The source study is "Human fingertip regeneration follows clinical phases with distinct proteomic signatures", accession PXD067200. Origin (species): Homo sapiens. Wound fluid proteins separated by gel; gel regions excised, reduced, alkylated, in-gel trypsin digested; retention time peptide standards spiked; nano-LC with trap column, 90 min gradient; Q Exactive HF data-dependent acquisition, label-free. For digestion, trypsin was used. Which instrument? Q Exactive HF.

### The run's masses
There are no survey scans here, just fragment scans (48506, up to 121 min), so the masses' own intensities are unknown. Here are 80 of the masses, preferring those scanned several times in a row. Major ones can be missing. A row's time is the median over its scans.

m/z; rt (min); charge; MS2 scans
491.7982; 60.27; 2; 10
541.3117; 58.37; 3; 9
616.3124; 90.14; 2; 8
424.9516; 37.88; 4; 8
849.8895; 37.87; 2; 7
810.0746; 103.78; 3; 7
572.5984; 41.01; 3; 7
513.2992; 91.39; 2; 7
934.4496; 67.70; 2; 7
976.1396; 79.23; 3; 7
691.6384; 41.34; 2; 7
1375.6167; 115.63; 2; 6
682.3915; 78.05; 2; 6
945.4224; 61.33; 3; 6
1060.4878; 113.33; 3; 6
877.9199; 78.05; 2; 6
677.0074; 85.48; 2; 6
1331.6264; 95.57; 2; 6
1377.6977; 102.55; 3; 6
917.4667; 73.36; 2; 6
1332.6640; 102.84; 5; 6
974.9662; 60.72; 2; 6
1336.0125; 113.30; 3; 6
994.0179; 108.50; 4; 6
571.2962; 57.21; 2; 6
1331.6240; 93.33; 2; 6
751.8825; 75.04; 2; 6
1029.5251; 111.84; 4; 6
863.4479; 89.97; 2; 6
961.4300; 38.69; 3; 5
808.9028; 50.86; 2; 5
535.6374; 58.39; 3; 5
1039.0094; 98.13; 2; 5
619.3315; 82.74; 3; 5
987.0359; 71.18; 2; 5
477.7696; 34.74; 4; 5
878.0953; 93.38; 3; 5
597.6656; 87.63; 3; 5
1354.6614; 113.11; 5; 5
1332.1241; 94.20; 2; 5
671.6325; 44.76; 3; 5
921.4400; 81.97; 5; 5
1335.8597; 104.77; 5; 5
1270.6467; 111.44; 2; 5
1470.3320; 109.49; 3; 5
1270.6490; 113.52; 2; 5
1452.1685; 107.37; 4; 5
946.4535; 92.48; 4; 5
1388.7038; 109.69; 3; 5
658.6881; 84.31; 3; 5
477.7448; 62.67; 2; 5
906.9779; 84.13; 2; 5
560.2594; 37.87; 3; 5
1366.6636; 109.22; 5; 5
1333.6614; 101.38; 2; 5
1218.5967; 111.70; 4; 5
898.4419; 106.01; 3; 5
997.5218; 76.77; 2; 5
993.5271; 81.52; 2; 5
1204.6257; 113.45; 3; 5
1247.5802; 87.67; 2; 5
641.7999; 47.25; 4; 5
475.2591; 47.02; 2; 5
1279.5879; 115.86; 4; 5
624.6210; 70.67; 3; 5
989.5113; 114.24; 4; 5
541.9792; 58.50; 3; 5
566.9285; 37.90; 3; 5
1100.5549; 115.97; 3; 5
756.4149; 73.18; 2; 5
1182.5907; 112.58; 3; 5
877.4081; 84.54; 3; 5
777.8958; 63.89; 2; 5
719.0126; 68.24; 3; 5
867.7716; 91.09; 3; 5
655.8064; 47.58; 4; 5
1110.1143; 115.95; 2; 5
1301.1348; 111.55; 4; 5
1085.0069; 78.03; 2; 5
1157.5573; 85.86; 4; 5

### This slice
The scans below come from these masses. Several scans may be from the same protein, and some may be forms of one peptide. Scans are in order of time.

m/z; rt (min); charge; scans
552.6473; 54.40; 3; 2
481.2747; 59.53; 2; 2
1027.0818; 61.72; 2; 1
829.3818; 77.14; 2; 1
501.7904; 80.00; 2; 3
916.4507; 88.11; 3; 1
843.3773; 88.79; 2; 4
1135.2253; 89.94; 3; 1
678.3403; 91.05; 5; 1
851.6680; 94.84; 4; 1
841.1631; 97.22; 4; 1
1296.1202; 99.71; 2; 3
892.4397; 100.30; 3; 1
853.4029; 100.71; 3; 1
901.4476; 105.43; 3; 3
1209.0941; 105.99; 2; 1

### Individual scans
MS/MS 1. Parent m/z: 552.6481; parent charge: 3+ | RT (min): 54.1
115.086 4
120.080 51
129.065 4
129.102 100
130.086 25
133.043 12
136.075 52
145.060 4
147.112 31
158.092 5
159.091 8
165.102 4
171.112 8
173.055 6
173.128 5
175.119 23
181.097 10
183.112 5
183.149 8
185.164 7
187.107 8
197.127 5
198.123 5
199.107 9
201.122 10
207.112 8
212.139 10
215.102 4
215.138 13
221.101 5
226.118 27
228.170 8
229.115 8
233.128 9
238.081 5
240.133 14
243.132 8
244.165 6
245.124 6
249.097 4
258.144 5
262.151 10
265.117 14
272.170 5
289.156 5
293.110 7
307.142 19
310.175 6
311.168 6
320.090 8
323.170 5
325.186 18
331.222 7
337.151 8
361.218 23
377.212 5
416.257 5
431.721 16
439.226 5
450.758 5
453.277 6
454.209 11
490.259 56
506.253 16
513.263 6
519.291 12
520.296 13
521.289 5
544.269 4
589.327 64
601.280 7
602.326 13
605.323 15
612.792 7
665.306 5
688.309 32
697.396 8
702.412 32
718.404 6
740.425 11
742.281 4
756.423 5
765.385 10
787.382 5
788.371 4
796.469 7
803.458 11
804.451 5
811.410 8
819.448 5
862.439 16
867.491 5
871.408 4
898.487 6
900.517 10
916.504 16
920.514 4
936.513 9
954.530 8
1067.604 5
Annotation:
- 175.119: y_1
- 262.151: y_2
- 361.218: y_3
- 490.259: y_4
- 589.327: y_5
- 702.412: y_6
- 803.458: y_7
- 916.504: y_8
- 602.326: y_11(2+)
- 228.170: b_2
- 453.277: b_4
- 740.425: b_7
- 954.530: b_9
- 1067.604: b_10
- 158.092: y_1-17
- 245.124: y_2-17
- 898.487: y_8-18
- 936.513: b_9-18
- 325.186: internal-VPQ
- 513.263: internal-PQVST
Call: KVPQVSTP[Oxidation]TLVEVSR
Confidence: 65%
Could also be: KVP[Oxidation]QVSTPTLVEVSR [5%]
Too few site-determining ions to place the modification firmly.

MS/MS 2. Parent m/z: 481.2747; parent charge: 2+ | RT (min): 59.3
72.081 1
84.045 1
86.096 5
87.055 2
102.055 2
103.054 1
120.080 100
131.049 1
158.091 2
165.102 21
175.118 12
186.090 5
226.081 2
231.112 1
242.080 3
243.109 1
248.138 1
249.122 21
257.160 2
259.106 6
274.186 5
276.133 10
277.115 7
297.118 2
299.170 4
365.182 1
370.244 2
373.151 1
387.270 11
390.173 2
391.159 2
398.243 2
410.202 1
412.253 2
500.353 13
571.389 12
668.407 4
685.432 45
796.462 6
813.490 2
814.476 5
Annotation:
- 175.118: y_1
- 274.186: y_2
- 387.270: y_3
- 500.353: y_4
- 571.389: y_5
- 685.432: y_6
- 814.476: y_7
- 277.115: b_2
- 391.159: b_3
- 158.091: y_1-17
- 257.160: y_2-17
- 370.244: y_3-17
- 668.407: y_6-17
- 259.106: b_2-18
- 373.151: b_3-18
- 249.122: a_2
- 299.170: internal-NAL
- 412.253: internal-NALL
- 72.081: immonium V
- 86.096: immonium L/I
- 87.055: immonium N
- 120.080: immonium F
Call: FQ[Deamidated]NALLVR
Confidence: 40%
Could also be: FQ[Deamidated]NALIVR [40%]; FQNALLVR at M+1 [15%]

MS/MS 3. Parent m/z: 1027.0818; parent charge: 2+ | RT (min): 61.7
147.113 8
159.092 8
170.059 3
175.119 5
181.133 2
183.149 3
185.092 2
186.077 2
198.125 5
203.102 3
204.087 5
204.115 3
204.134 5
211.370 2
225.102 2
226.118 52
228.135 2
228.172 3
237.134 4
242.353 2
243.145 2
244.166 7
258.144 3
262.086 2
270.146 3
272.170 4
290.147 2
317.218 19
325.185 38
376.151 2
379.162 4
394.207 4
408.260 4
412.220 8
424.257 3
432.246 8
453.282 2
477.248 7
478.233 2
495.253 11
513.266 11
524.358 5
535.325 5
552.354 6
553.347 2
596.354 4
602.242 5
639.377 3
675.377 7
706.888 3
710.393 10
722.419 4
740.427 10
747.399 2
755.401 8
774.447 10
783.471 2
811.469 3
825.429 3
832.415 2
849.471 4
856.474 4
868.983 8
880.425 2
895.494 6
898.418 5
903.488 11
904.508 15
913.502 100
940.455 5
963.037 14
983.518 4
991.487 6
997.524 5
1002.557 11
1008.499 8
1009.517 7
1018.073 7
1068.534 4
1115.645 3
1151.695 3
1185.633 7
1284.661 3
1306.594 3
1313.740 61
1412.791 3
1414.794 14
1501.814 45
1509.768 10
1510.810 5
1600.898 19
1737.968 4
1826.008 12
Annotation:
- 147.113: y_1
- 204.134: y_2
- 317.218: y_3
- 432.246: y_4
- 675.377: y_6
- 774.447: y_7
- 903.488: y_8
- 1002.557: y_9
- 1115.645: y_10
- 1313.740: y_12
- 1414.794: y_13
- 1501.814: y_14
- 1600.898: y_15
- 1826.008: y_17
- 913.502: y_17(2+)
- 963.037: y_18(2+)
- 228.172: b_2
- 453.282: b_4
- 552.354: b_5
- 639.377: b_6
- 740.427: b_7
- 811.469: b_15(2+)
- 868.983: b_16(2+)
- 856.474: y_16-17(2+)
- 904.508: y_17-18(2+)
- 535.325: b_5-17
- 722.419: b_7-18
- 524.358: a_5
- 1018.073: prec-18(2+)
- 198.125: internal-PQ-28
- 226.118: internal-PQ
- 228.135: internal-QV
- 325.185: internal-VPQ
- 412.220: internal-PQVS
- 424.257: internal-VPQV
- 513.266: internal-PQVST
Call: KVPQVSTPTLVEVSRN[Deamidated]LGK
Confidence: 99%
Could also be: none in contention

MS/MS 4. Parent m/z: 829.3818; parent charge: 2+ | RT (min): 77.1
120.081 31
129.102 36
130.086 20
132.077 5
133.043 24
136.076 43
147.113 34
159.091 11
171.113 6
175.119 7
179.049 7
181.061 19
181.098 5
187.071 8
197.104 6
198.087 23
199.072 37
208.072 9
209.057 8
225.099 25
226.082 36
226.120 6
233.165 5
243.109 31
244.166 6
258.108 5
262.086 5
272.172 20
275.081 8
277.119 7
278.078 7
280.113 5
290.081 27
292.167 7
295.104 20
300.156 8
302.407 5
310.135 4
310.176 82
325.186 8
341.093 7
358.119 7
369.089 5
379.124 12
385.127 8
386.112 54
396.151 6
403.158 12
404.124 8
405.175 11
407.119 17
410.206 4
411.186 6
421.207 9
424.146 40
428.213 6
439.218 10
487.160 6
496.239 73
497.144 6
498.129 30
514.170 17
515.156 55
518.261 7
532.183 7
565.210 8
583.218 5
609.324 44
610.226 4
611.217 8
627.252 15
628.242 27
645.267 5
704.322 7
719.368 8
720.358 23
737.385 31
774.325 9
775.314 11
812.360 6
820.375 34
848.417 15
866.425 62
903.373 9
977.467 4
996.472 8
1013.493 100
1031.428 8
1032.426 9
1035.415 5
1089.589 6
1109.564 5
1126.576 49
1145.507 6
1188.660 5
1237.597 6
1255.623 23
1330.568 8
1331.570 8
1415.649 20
Annotation:
- 147.113: y_1
- 310.176: y_2
- 439.218: y_3
- 496.239: y_4
- 609.324: y_5
- 737.385: y_6
- 866.425: y_7
- 1013.493: y_8
- 1126.576: y_9
- 1255.623: y_10
- 1415.649: y_11
- 243.109: b_2
- 532.183: b_4
- 645.267: b_5
- 129.102: y_1-18
- 130.086: y_1-17
- 292.167: y_2-18
- 421.207: y_3-18
- 719.368: y_6-18
- 720.358: y_6-17
- 848.417: y_7-18
- 996.472: y_8-17
- 225.099: b_2-18
- 226.082: b_2-17
- 385.127: b_3-18
- 386.112: b_3-17
- 514.170: b_4-18
- 515.156: b_4-17
- 627.252: b_5-18
- 628.242: b_5-17
- 774.325: b_6-18
- 775.314: b_6-17
- 903.373: b_7-18
- 1031.428: b_8-18
- 1330.568: b_11-18
- 820.375: prec-18(2+)
- 171.113: internal-LG
- 187.071: internal-GE
- 258.108: internal-EQ
- 262.086: internal-C[Carbamidomethyl]E-28
- 275.081: internal-NC[Carbamidomethyl]
- 277.119: internal-FE
- 290.081: internal-C[Carbamidomethyl]E
- 300.156: internal-LGE
- 404.124: internal-NC[Carbamidomethyl]E
- 405.175: internal-FEQ
- 428.213: internal-EQLG
- 518.261: internal-LFEQ
- 120.081: immonium F
- 133.043: immonium C(cam)
- 136.076: immonium Y
- 1032.426: b_8-18 iso1
- 1331.570: b_11-18 iso1
Call: QNC[Carbamidomethyl]ELFEQLGEYK
Confidence: 99%
Could also be: none in contention

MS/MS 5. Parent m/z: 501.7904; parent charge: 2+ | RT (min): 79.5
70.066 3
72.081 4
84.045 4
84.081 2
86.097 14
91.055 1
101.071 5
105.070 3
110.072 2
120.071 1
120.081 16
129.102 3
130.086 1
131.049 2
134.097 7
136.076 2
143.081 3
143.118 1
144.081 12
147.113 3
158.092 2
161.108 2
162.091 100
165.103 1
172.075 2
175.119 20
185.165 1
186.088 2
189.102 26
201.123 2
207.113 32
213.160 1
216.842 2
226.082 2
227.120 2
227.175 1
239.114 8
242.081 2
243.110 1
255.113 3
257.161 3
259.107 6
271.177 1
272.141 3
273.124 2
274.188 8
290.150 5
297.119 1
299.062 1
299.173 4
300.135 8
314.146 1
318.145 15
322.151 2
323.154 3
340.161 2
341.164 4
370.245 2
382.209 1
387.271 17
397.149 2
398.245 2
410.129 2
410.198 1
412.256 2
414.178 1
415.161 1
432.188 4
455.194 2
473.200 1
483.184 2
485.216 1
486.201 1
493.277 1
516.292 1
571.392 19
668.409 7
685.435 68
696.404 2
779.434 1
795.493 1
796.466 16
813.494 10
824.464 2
Annotation:
- 175.119: y_1
- 274.188: y_2
- 387.271: y_3
- 571.392: y_5
- 685.435: y_6
- 813.494: y_7
- 318.145: b_2
- 432.188: b_3
- 158.092: y_1-17
- 257.161: y_2-17
- 370.245: y_3-17
- 668.409: y_6-17
- 796.466: y_7-17
- 300.135: b_2-18
- 414.178: b_3-18
- 415.161: b_3-17
- 485.216: b_4-18
- 486.201: b_4-17
- 162.091: a_1
- 290.150: a_2
- 493.277: prec-17(2+)
- 185.165: internal-LV-28
- 186.088: internal-NA
- 213.160: internal-LV
- 227.175: internal-LL
- 243.110: internal-QN
- 299.173: internal-NAL
- 314.146: internal-QNA
- 412.256: internal-NALL
- 72.081: immonium V
- 84.045: immonium Q-17
- 86.097: immonium L/I
- 101.071: immonium Q
- 120.081: immonium F
Call: [Acetyl]-FQNALLVR
Confidence: 40%
Could also be: [Acetyl]-FQNALIVR [40%]
Leucine and isoleucine cannot be told apart here.

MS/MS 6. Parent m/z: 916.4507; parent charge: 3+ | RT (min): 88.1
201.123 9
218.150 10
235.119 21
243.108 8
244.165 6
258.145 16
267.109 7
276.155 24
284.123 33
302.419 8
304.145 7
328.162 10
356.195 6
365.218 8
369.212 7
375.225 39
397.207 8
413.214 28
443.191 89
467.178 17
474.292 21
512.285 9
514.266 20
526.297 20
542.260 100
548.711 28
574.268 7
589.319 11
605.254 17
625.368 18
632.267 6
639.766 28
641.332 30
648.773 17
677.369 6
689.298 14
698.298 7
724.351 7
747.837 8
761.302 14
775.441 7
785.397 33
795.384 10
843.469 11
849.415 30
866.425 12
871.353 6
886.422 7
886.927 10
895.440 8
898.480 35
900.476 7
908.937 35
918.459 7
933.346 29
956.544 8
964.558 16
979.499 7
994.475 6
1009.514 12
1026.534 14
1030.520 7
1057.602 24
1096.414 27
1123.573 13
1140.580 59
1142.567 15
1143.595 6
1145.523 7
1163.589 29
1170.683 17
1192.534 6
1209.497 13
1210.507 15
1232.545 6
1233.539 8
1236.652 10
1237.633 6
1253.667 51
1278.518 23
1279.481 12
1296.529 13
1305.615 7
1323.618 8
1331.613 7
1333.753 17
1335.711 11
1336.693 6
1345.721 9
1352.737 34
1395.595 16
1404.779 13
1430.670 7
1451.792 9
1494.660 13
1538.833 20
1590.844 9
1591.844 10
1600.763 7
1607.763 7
Annotation:
- 276.155: y_2
- 413.214: y_3
- 526.297: y_4
- 625.368: y_5
- 785.397: y_6
- 898.480: y_7
- 1026.534: y_8
- 1140.580: y_9
- 1253.667: y_10
- 1352.737: y_11
- 1451.792: y_12
- 1538.833: y_13
- 304.145: b_2
- 632.267: b_5
- 761.302: b_6
- 933.346: b_7
- 467.178: b_7(2+)
- 1096.414: b_8
- 548.711: b_8(2+)
- 1209.497: b_9
- 605.254: b_9(2+)
- 1296.529: b_10
- 648.773: b_10(2+)
- 1395.595: b_11
- 698.298: b_11(2+)
- 1494.660: b_12
- 747.837: b_12(2+)
- 1607.763: b_13
- 258.145: y_2-18
- 1009.514: y_8-17
- 1123.573: y_9-17
- 1236.652: y_10-17
- 1335.711: y_11-17
- 1278.518: b_10-18
- 639.766: b_10-18(2+)
- 689.298: b_11-18(2+)
- 1430.670: b_12-64
- 795.384: b_13-18(2+)
- 201.123: internal-LS
- 243.108: internal-NQ
- 267.109: internal-HE
- 1210.507: b_9 iso1
Call: RM[Oxidation]PC[Carbamidomethyl]AED[Carbamidomethyl]YLSVVLNQLC[Carbamidomethyl]VLHEK
Confidence: 85%
Could also be: none in contention

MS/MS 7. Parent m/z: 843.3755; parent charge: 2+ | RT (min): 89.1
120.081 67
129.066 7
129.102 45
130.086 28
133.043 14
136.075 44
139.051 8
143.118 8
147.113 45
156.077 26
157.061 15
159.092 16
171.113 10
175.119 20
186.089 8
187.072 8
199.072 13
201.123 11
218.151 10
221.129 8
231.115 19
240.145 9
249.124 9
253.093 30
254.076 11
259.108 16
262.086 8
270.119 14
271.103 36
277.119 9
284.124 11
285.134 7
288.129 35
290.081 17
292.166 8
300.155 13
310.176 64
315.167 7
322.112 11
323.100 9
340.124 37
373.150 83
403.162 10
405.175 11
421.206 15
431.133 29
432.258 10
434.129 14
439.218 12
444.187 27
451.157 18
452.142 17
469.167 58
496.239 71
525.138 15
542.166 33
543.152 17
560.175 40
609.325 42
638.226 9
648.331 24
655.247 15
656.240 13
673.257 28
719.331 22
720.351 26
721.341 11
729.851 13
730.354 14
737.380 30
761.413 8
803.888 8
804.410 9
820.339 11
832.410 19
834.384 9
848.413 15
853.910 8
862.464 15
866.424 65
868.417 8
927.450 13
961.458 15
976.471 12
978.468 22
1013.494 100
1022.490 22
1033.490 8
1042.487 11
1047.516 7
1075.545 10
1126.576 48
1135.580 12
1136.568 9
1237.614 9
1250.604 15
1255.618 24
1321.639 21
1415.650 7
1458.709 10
Compared with scan 4, this peptide measures about 27.99 Da heavier. Recurring here: that scan's y_4, y_5, y_6, y_7, y_8, y_9, y_10 and y_11. Moved by the same mass: scan 4's b_2 to 271.103, b_4 to 560.175, b_5 to 673.257.
Annotation:
- 147.113: y_1
- 310.176: y_2
- 439.218: y_3
- 496.239: y_4
- 609.325: y_5
- 737.380: y_6
- 866.424: y_7
- 1013.494: y_8
- 1126.576: y_9
- 1255.618: y_10
- 1415.650: y_11
- 157.061: b_1
- 271.103: b_2
- 431.133: b_3
- 560.175: b_4
- 673.257: b_5
- 129.102: y_1-18
- 130.086: y_1-17
- 292.166: y_2-18
- 421.206: y_3-18
- 720.351: y_6-17
- 848.413: y_7-18
- 1237.614: y_10-18
- 253.093: b_2-18
- 254.076: b_2-17
- 542.166: b_4-18
- 543.152: b_4-17
- 655.247: b_5-18
- 129.066: a_1
- 143.118: internal-LG-28
- 171.113: internal-LG
- 187.072: internal-GE
- 249.124: internal-FE-28
- 259.108: internal-FE-18
- 262.086: internal-C[Carbamidomethyl]E-28
- 277.119: internal-FE
- 290.081: internal-C[Carbamidomethyl]E
- 300.155: internal-LGE
- 403.162: internal-C[Carbamidomethyl]EL
- 405.175: internal-FEQ
- 120.081: immonium F
- 133.043: immonium C(cam)
- 136.075: immonium Y
Call: [Formyl]-QNC[Carbamidomethyl]ELFEQLGEYK
Confidence: 85%
Could also be: none in contention

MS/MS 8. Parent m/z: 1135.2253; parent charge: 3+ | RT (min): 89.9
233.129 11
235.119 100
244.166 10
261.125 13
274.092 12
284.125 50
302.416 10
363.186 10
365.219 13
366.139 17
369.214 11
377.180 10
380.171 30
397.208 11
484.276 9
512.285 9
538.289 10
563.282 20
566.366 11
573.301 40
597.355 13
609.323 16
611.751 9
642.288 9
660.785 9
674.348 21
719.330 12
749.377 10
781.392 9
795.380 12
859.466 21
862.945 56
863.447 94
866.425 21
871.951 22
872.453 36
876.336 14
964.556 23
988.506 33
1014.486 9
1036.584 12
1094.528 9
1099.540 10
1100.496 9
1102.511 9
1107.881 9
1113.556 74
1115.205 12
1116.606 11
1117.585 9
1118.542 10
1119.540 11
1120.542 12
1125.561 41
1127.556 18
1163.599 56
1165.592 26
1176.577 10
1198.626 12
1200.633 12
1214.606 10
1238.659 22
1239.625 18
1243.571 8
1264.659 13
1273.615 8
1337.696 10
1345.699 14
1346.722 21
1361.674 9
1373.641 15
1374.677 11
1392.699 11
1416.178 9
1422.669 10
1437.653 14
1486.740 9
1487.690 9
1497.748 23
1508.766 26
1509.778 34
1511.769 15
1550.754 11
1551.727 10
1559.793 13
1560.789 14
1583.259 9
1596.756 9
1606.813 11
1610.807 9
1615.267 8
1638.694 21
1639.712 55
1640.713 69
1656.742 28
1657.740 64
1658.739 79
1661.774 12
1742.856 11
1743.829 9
Annotation:
- 377.180: y_3
- 573.301: y_5
- 674.348: y_6
- 1239.625: y_10
- 1264.659: y_21(2+)
- 876.336: b_7
- 1437.653: b_12
- 719.330: b_12(2+)
- 1550.754: b_13
- 1416.178: b_23(2+)
- 1615.267: b_27(2+)
- 1117.585: y_19-18(2+)
- 611.751: b_10-17(2+)
- 660.785: b_11-18(2+)
- 1486.740: b_13-64
Call: RM[Oxidation]PC[Carbamidomethyl]AEDYLSVVLNQLC[Carbamidomethyl]VLHEK[Carboxymethyl]TPVSDR
Confidence: 35%
Could also be: none in contention

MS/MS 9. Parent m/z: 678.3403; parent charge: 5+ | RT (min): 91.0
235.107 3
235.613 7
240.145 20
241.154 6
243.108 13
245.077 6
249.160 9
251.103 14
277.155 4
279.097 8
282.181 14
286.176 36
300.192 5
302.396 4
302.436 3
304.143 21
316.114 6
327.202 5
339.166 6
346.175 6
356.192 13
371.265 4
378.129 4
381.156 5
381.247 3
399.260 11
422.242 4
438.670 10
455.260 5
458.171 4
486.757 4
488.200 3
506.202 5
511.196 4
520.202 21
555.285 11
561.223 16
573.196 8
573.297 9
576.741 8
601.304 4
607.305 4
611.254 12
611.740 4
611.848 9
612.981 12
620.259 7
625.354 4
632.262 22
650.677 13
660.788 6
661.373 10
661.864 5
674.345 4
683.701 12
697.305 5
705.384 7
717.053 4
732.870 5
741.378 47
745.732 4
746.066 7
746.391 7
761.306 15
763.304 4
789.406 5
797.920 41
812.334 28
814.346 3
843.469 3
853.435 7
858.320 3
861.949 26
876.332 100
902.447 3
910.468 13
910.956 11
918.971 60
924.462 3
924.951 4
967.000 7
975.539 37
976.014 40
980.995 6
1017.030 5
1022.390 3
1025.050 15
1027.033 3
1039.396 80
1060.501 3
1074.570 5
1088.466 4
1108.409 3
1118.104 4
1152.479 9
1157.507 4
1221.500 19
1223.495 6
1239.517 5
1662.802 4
Annotation:
- 573.297: y_5
- 674.345: y_6
- 976.014: y_16(2+)
- 746.066: y_19(3+)
- 304.143: b_2
- 561.223: b_4
- 632.262: b_5
- 761.306: b_6
- 381.156: b_6(2+)
- 876.332: b_7
- 438.670: b_7(2+)
- 1039.396: b_8
- 520.202: b_8(2+)
- 1152.479: b_9
- 576.741: b_9(2+)
- 1239.517: b_10
- 620.259: b_10(2+)
- 555.285: y_5-18
- 910.468: y_15-18(2+)
- 240.145: b_2-64
- 697.305: b_6-64
- 812.334: b_7-64
- 858.320: b_7-18
- 511.196: b_8-18(2+)
- 1221.500: b_10-18
- 611.254: b_10-18(2+)
- 611.740: b_10-17(2+)
- 660.788: b_11-18(2+)
- 243.108: internal-NQ
- 245.077: internal-ED
- 249.160: internal-YL-28
- 251.103: internal-DY-28
- 277.155: internal-YL
- 279.097: internal-DY
- 282.181: internal-EK[Trimethyl]-18
- 286.176: internal-SVV
- 300.192: internal-EK[Trimethyl]
- 316.114: internal-AED
- 327.202: internal-VLN
- 356.192: internal-LNQ
- 399.260: internal-LSVV
- 455.260: internal-VLNQ
- 458.171: internal-PC[Carbamidomethyl]AE
- 573.196: internal-PC[Carbamidomethyl]AED
Call: RM[Oxidation]PC[Carbamidomethyl]AEDYLSVVLNQLC[Carbamidomethyl]VLHEK[Trimethyl]TPVSDR
Confidence: 35%
Could also be: none in contention

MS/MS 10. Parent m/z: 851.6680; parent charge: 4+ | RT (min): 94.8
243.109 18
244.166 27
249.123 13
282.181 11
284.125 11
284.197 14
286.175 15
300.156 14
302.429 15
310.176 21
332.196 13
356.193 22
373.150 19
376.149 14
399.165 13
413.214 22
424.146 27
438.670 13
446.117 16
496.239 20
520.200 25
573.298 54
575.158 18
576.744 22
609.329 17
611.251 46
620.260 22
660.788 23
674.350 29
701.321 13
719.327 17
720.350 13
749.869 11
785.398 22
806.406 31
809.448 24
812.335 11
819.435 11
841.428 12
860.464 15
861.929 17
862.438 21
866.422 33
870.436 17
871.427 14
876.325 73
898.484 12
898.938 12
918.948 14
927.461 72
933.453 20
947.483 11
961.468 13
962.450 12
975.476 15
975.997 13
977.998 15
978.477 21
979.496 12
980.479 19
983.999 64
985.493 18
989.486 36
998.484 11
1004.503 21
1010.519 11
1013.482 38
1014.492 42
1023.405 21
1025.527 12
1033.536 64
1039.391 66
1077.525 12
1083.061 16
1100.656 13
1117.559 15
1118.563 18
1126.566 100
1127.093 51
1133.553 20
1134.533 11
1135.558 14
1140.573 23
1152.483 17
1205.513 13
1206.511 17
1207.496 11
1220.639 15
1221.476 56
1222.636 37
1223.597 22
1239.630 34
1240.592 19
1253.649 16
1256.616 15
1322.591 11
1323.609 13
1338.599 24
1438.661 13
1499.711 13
Annotation:
- 573.298: y_5
- 674.350: y_6
- 989.486: y_8
- 1126.566: y_9
- 1239.630: y_10
- 749.869: y_12(2+)
- 806.406: y_13(2+)
- 870.436: y_14(2+)
- 927.461: y_15(2+)
- 983.999: y_16(2+)
- 1033.536: y_17(2+)
- 1083.061: y_18(2+)
- 876.325: b_7
- 438.670: b_7(2+)
- 1039.391: b_8
- 520.200: b_8(2+)
- 1152.483: b_9
- 576.744: b_9(2+)
- 620.260: b_10(2+)
- 1338.599: b_11
- 719.327: b_12(2+)
- 861.929: y_14-17(2+)
- 918.948: y_15-17(2+)
- 975.476: y_16-17(2+)
- 812.335: b_7-64
- 611.251: b_10-18(2+)
- 660.788: b_11-18(2+)
- 243.109: internal-NQ
- 286.175: internal-SVV
- 356.193: internal-LNQ
- 862.438: y_14-17(2+) iso1
Call: RM[Oxidation]PC[Carbamidomethyl]AEDYLSVVLNQLC[Carbamidomethyl]VLHEK[Carboxymethyl]TPVSDR
Confidence: 65%
Could also be: RMP[Oxidation]C[Carbamidomethyl]AEDYLSVVLNQLC[Carbamidomethyl]VLHEK[Carboxymethyl]TPVSDR [5%]
Too few site-determining ions to place the modification firmly.

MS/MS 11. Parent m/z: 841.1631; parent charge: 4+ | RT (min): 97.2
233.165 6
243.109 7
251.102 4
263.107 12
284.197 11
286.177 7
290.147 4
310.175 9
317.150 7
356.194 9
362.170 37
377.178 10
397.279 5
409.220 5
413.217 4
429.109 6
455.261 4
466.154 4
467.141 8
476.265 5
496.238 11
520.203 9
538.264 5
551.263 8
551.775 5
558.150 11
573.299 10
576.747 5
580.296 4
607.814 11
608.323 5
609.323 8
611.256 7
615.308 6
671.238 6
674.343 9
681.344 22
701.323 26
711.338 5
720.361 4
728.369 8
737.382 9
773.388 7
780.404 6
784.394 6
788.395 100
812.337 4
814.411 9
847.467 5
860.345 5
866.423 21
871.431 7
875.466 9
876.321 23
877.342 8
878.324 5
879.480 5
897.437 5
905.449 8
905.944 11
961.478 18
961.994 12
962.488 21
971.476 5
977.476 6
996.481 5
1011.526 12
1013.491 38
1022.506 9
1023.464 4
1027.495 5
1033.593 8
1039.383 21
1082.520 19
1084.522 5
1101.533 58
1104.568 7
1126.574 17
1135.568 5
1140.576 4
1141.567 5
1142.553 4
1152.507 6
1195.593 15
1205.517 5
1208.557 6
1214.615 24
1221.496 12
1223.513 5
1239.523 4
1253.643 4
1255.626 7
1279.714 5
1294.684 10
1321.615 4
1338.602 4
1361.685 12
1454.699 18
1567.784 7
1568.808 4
Annotation:
- 290.147: y_2
- 377.178: y_3
- 573.299: y_5
- 674.343: y_6
- 1084.522: y_9
- 737.382: y_19(3+)
- 876.321: b_7
- 1039.383: b_8
- 520.203: b_8(2+)
- 576.747: b_9(2+)
- 1239.523: b_10
- 1338.602: b_11
- 720.361: y_12-17(2+)
- 897.437: y_15-18(2+)
- 812.337: b_7-64
- 1221.496: b_10-18
- 611.256: b_10-18(2+)
Call: RM[Oxidation]PC[Carbamidomethyl]AEDYLSVVLNQLC[Carbamidomethyl]VLH[Oxidation]EKTPVSDR
Confidence: 35%
Could also be: none in contention

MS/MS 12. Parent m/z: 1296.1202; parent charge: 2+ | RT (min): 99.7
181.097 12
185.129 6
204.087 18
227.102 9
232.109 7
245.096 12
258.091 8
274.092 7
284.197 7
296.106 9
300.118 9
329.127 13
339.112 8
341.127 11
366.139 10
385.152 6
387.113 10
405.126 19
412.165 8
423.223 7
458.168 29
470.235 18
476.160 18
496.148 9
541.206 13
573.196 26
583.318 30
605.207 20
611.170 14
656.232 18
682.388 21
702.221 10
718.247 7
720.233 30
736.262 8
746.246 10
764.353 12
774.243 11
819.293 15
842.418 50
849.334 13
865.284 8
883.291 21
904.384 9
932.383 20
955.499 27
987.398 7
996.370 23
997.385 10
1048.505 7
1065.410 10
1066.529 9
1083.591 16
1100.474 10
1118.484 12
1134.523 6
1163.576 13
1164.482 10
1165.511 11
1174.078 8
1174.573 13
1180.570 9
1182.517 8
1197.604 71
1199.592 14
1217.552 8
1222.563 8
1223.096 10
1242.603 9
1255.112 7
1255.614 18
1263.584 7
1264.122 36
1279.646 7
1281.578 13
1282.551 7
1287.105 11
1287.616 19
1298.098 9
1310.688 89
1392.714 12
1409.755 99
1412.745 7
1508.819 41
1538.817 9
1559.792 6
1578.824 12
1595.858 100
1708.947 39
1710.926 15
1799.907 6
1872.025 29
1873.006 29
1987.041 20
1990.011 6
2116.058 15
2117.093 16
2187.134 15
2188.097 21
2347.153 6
Annotation:
- 470.235: y_3
- 583.318: y_4
- 682.388: y_5
- 842.418: y_6
- 955.499: y_7
- 1197.604: y_9
- 1310.688: y_10
- 1409.755: y_11
- 1508.819: y_12
- 1595.858: y_13
- 1708.947: y_14
- 1872.025: y_15
- 1987.041: y_16
- 2116.058: y_17
- 2187.134: y_18
- 2347.153: y_19
- 1174.078: y_19(2+)
- 245.096: b_2
- 405.126: b_3
- 476.160: b_4
- 605.207: b_5
- 720.233: b_6
- 883.291: b_7
- 996.370: b_8
- 1066.529: y_8-17
- 1180.570: y_9-17
- 1392.714: y_11-17
- 1578.824: y_13-17
- 181.097: b_2-64
- 341.127: b_3-64
- 387.113: b_3-18
- 412.165: b_4-64
- 541.206: b_5-64
- 656.232: b_6-64
- 702.221: b_6-18
- 819.293: b_7-64
- 865.284: b_7-18
- 932.383: b_8-64
- 1065.410: b_9-18
- 1118.484: b_10-64
- 1164.482: b_10-18
- 1217.552: b_11-64
- 1264.122: prec-64(2+)
- 1287.105: prec-18(2+)
- 1287.616: prec-17(2+)
- 258.091: internal-PC[Carbamidomethyl]
- 329.127: internal-PC[Carbamidomethyl]A
- 458.168: internal-PC[Carbamidomethyl]AE
- 573.196: internal-PC[Carbamidomethyl]AED
- 736.262: internal-PC[Carbamidomethyl]AEDY
- 1174.573: y_19(2+) iso1
Call: M[Oxidation]PC[Carbamidomethyl]AEDYLSVVLNQLC[Carbamidomethyl]VLH[Carbamidomethyl]EK
Confidence: 60%
Could also be: M[Oxidation]PC[Carbamidomethyl]AEDYLSVVLNQLC[Carbamidomethyl]VLHE[Carbamidomethyl]K [10%]
Too few site-determining ions to place the modification firmly.

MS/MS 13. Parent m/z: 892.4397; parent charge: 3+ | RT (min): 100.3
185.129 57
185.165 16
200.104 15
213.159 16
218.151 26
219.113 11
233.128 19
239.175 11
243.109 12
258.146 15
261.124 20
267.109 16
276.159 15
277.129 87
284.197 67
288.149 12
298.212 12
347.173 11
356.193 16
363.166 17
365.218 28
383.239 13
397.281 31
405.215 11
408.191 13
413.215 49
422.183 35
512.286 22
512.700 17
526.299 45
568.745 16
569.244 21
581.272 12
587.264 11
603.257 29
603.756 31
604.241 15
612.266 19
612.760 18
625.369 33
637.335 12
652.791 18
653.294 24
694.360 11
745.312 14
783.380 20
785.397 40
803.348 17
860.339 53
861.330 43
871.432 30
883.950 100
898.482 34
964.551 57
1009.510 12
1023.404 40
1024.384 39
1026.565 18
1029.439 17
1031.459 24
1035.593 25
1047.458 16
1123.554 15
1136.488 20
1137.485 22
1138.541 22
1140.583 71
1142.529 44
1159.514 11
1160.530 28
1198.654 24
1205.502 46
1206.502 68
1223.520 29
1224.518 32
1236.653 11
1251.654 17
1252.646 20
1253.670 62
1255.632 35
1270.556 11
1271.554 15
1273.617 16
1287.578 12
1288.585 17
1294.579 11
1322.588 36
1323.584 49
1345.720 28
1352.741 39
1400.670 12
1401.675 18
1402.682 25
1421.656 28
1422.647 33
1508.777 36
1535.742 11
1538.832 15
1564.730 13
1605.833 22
Annotation:
- 276.159: y_2
- 413.215: y_3
- 526.299: y_4
- 625.369: y_5
- 785.397: y_6
- 898.482: y_7
- 1140.583: y_9
- 1253.670: y_10
- 1352.741: y_11
- 1538.832: y_13
- 288.149: b_2
- 745.312: b_6
- 860.339: b_7
- 1023.404: b_8
- 1136.488: b_9
- 568.745: b_9(2+)
- 1223.520: b_10
- 612.266: b_10(2+)
- 1322.588: b_11
- 1421.656: b_12
- 258.146: y_2-18
- 1009.510: y_8-17
- 1123.554: y_9-17
- 1236.653: y_10-17
- 1205.502: b_10-18
- 1206.502: b_10-17
- 603.257: b_10-18(2+)
- 603.756: b_10-17(2+)
- 652.791: b_11-18(2+)
- 356.193: internal-LNQ
- 569.244: b_9(2+) iso1
- 653.294: b_11-18(2+) iso1
- 1137.485: b_9 iso1
- 1224.518: b_10 iso1
- 1323.584: b_11 iso1
- 1422.647: b_12 iso1
Call: RMPC[Carbamidomethyl]AEDYLSVVLNQLC[Carbamidomethyl]VLHEK at M+1
Confidence: 85%
Could also be: none in contention

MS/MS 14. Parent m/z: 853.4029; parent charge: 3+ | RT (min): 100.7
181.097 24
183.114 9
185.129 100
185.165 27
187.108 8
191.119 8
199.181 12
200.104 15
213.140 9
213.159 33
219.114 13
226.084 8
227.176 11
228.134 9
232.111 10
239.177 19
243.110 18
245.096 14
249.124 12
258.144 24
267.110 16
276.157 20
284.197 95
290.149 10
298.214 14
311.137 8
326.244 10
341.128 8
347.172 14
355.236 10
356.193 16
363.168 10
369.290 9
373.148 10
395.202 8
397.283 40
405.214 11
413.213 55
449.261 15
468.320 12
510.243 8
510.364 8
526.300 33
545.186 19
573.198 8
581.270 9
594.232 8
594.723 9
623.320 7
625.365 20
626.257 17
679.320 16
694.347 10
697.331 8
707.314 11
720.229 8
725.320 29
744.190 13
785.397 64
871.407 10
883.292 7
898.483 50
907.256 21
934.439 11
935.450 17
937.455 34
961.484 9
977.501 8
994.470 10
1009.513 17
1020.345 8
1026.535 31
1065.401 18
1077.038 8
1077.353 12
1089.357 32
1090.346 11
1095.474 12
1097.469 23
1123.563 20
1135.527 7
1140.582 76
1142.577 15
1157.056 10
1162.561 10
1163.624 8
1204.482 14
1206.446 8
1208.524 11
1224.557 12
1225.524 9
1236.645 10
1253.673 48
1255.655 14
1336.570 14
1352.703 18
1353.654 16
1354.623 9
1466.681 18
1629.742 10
Compared with scan 6, this peptide measures about 189.14 Da lighter. Shared peaks include scan 6's y_3, y_4, y_5, y_6, y_7, y_8, y_9 and y_10. Shifted by that mass: that scan's b_7 to 744.190 (b_6 here), b_8 to 907.256 (b_7 here), b_9 to 1020.345 (b_8 here), b_11 to 1206.446 (b_10 here).
Annotation:
- 276.157: y_2
- 413.213: y_3
- 526.300: y_4
- 625.365: y_5
- 785.397: y_6
- 898.483: y_7
- 1026.535: y_8
- 1140.582: y_9
- 1253.673: y_10
- 977.501: y_16(2+)
- 245.096: b_2
- 744.190: b_6
- 907.256: b_7
- 1020.345: b_8
- 1206.446: b_10
- 258.144: y_2-18
- 395.202: y_3-18
- 1009.513: y_8-17
- 1123.563: y_9-17
- 1236.645: y_10-17
- 181.097: b_2-64
- 341.128: b_3-64
- 1089.357: b_9-18
- 356.193: internal-LNQ
- 545.186: internal-ED[Cation:Al]YL
Call: M[Oxidation]PC[Carbamidomethyl]AEDYLSVVLNQLC[Carbamidomethyl]VLHEK + an aluminium ion in place of three protons (+23.958 Da) (site open)
Confidence: 85%
Could also be: none in contention

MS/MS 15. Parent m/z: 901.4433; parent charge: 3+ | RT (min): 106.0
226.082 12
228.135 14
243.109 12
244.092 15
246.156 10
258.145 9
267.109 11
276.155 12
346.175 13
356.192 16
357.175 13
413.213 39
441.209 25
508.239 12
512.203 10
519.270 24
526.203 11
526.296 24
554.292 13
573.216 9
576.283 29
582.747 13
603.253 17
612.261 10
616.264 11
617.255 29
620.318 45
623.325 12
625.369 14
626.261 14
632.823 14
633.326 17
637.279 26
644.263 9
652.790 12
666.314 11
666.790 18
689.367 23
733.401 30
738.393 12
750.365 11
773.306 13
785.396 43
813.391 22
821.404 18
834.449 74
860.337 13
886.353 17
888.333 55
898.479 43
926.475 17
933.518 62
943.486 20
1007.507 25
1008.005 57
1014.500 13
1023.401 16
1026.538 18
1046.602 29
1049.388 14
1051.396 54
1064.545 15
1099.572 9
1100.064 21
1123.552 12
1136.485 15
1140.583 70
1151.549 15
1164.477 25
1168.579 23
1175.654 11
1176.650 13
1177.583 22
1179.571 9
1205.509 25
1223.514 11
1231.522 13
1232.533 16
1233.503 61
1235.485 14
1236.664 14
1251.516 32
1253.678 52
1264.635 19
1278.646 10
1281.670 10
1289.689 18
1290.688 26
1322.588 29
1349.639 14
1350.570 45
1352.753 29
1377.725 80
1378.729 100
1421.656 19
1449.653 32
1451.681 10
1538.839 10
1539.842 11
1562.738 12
Annotation:
- 276.155: y_2
- 413.213: y_3
- 526.296: y_4
- 625.369: y_5
- 785.396: y_6
- 898.479: y_7
- 1026.538: y_8
- 1140.583: y_9
- 1253.678: y_10
- 1352.753: y_11
- 1538.839: y_13
- 644.263: b_5
- 773.306: b_6
- 888.333: b_7
- 1051.396: b_8
- 526.203: b_8(2+)
- 1164.477: b_9
- 582.747: b_9(2+)
- 1251.516: b_10
- 626.261: b_10(2+)
- 1350.570: b_11
- 1449.653: b_12
- 1562.738: b_13
- 258.145: y_2-18
- 1123.552: y_9-17
- 1233.503: b_10-18
- 617.255: b_10-18(2+)
- 666.790: b_11-18(2+)
- 860.337: a_7
- 1023.401: a_8
- 1136.485: a_9
- 1223.514: a_10
- 1322.588: a_11
- 1421.656: a_12
- 356.192: internal-LNQ
- 1539.842: y_13 iso1
Call: [Formyl]-RMPC[Carbamidomethyl]AEDYLSVVLNQLC[Carbamidomethyl]VLHEK
Confidence: 40%
Could also be: none in contention

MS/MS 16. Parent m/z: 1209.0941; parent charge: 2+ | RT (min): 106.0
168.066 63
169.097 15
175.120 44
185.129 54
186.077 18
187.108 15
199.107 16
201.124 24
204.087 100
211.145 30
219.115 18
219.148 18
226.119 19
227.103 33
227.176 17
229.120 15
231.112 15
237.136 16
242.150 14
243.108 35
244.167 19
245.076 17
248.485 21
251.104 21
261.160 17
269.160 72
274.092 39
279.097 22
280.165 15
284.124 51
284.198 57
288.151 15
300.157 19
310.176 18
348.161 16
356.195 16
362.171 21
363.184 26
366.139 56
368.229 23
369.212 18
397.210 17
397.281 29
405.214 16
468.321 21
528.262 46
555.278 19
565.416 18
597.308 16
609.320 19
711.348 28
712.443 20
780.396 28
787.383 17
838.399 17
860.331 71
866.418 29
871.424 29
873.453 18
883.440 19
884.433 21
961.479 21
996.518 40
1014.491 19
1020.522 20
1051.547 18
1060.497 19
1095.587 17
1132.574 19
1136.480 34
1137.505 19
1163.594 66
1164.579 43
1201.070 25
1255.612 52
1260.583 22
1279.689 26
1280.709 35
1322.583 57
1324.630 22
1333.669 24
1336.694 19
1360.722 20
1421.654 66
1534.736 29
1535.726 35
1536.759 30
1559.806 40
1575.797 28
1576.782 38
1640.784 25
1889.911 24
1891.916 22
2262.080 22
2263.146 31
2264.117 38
Annotation:
- 269.160: y_2
- 368.229: y_3
- 528.262: y_4
- 883.440: y_7
- 996.518: y_8
- 1095.587: y_9
- 288.151: b_2
- 860.331: b_7
- 1136.480: b_9
- 1322.583: b_11
- 1421.654: b_12
- 1534.736: b_13
- 1889.911: b_16
- 2262.080: b_19
- 866.418: y_7-17
Call: RMPC[Carbamidomethyl]AEDYLSVVLNQLC[Carbamidomethyl]VLH
Confidence: 99%
Could also be: none in contention

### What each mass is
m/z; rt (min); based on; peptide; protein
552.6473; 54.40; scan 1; KVPQVSTP[Oxidation]TLVEVSR (uncertain); ALB, if the peptide is right
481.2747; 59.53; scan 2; FQ[Deamidated]NALLVR (I or L uncertain); ALB
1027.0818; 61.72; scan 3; KVPQVSTPTLVEVSRN[Deamidated]LGK; ALB
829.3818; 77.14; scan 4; QNC[Carbamidomethyl]ELFEQLGEYK; ALB
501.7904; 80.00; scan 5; [Acetyl]-FQNALLVR (only a guess); ALB, if the peptide is right
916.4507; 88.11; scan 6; RM[Oxidation]PC[Carbamidomethyl]AED[Carbamidomethyl]YLSVVLNQLC[Carbamidomethyl]VLHEK; ALB
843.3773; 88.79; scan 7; [Formyl]-QNC[Carbamidomethyl]ELFEQLGEYK; ALB
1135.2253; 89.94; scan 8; RM[Oxidation]PC[Carbamidomethyl]AEDYLSVVLNQLC[Carbamidomethyl]VLHEK[Carboxymethyl]TPVSDR (only a guess); ALB, if the peptide is right
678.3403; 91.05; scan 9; RM[Oxidation]PC[Carbamidomethyl]AEDYLSVVLNQLC[Carbamidomethyl]VLHEK[Trimethyl]TPVSDR (only a guess); ALB, if the peptide is right
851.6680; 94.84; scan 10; RM[Oxidation]PC[Carbamidomethyl]AEDYLSVVLNQLC[Carbamidomethyl]VLHEK[Carboxymethyl]TPVSDR (uncertain); ALB, if the peptide is right
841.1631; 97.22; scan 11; RM[Oxidation]PC[Carbamidomethyl]AEDYLSVVLNQLC[Carbamidomethyl]VLH[Oxidation]EKTPVSDR (only a guess); ALB, if the peptide is right
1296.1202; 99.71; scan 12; M[Oxidation]PC[Carbamidomethyl]AEDYLSVVLNQLC[Carbamidomethyl]VLH[Carbamidomethyl]EK (uncertain); ALB, if the peptide is right
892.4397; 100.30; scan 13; RMPC[Carbamidomethyl]AEDYLSVVLNQLC[Carbamidomethyl]VLHEK at M+1; ALB
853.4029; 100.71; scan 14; M[Oxidation]PC[Carbamidomethyl]AEDYLSVVLNQLC[Carbamidomethyl]VLHEK with an aluminium ion in place of three protons (+23.958 Da) (unlocalised); ALB
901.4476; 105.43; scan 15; [Formyl]-RMPC[Carbamidomethyl]AEDYLSVVLNQLC[Carbamidomethyl]VLHEK (only a guess); ALB, if the peptide is right
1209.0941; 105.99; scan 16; RMPC[Carbamidomethyl]AEDYLSVVLNQLC[Carbamidomethyl]VLH; ALB

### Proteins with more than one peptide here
- Scans 2, 3, 4, 6, 7, 13, 14 and 16: 6 peptides of Albumin (ALB, P02768). These scans cover residues 414-434, 438-456 and 469-490 of its 609 residues. Scans 1, 5, 8, 9, 10, 11, 12 and 15 may belong here too.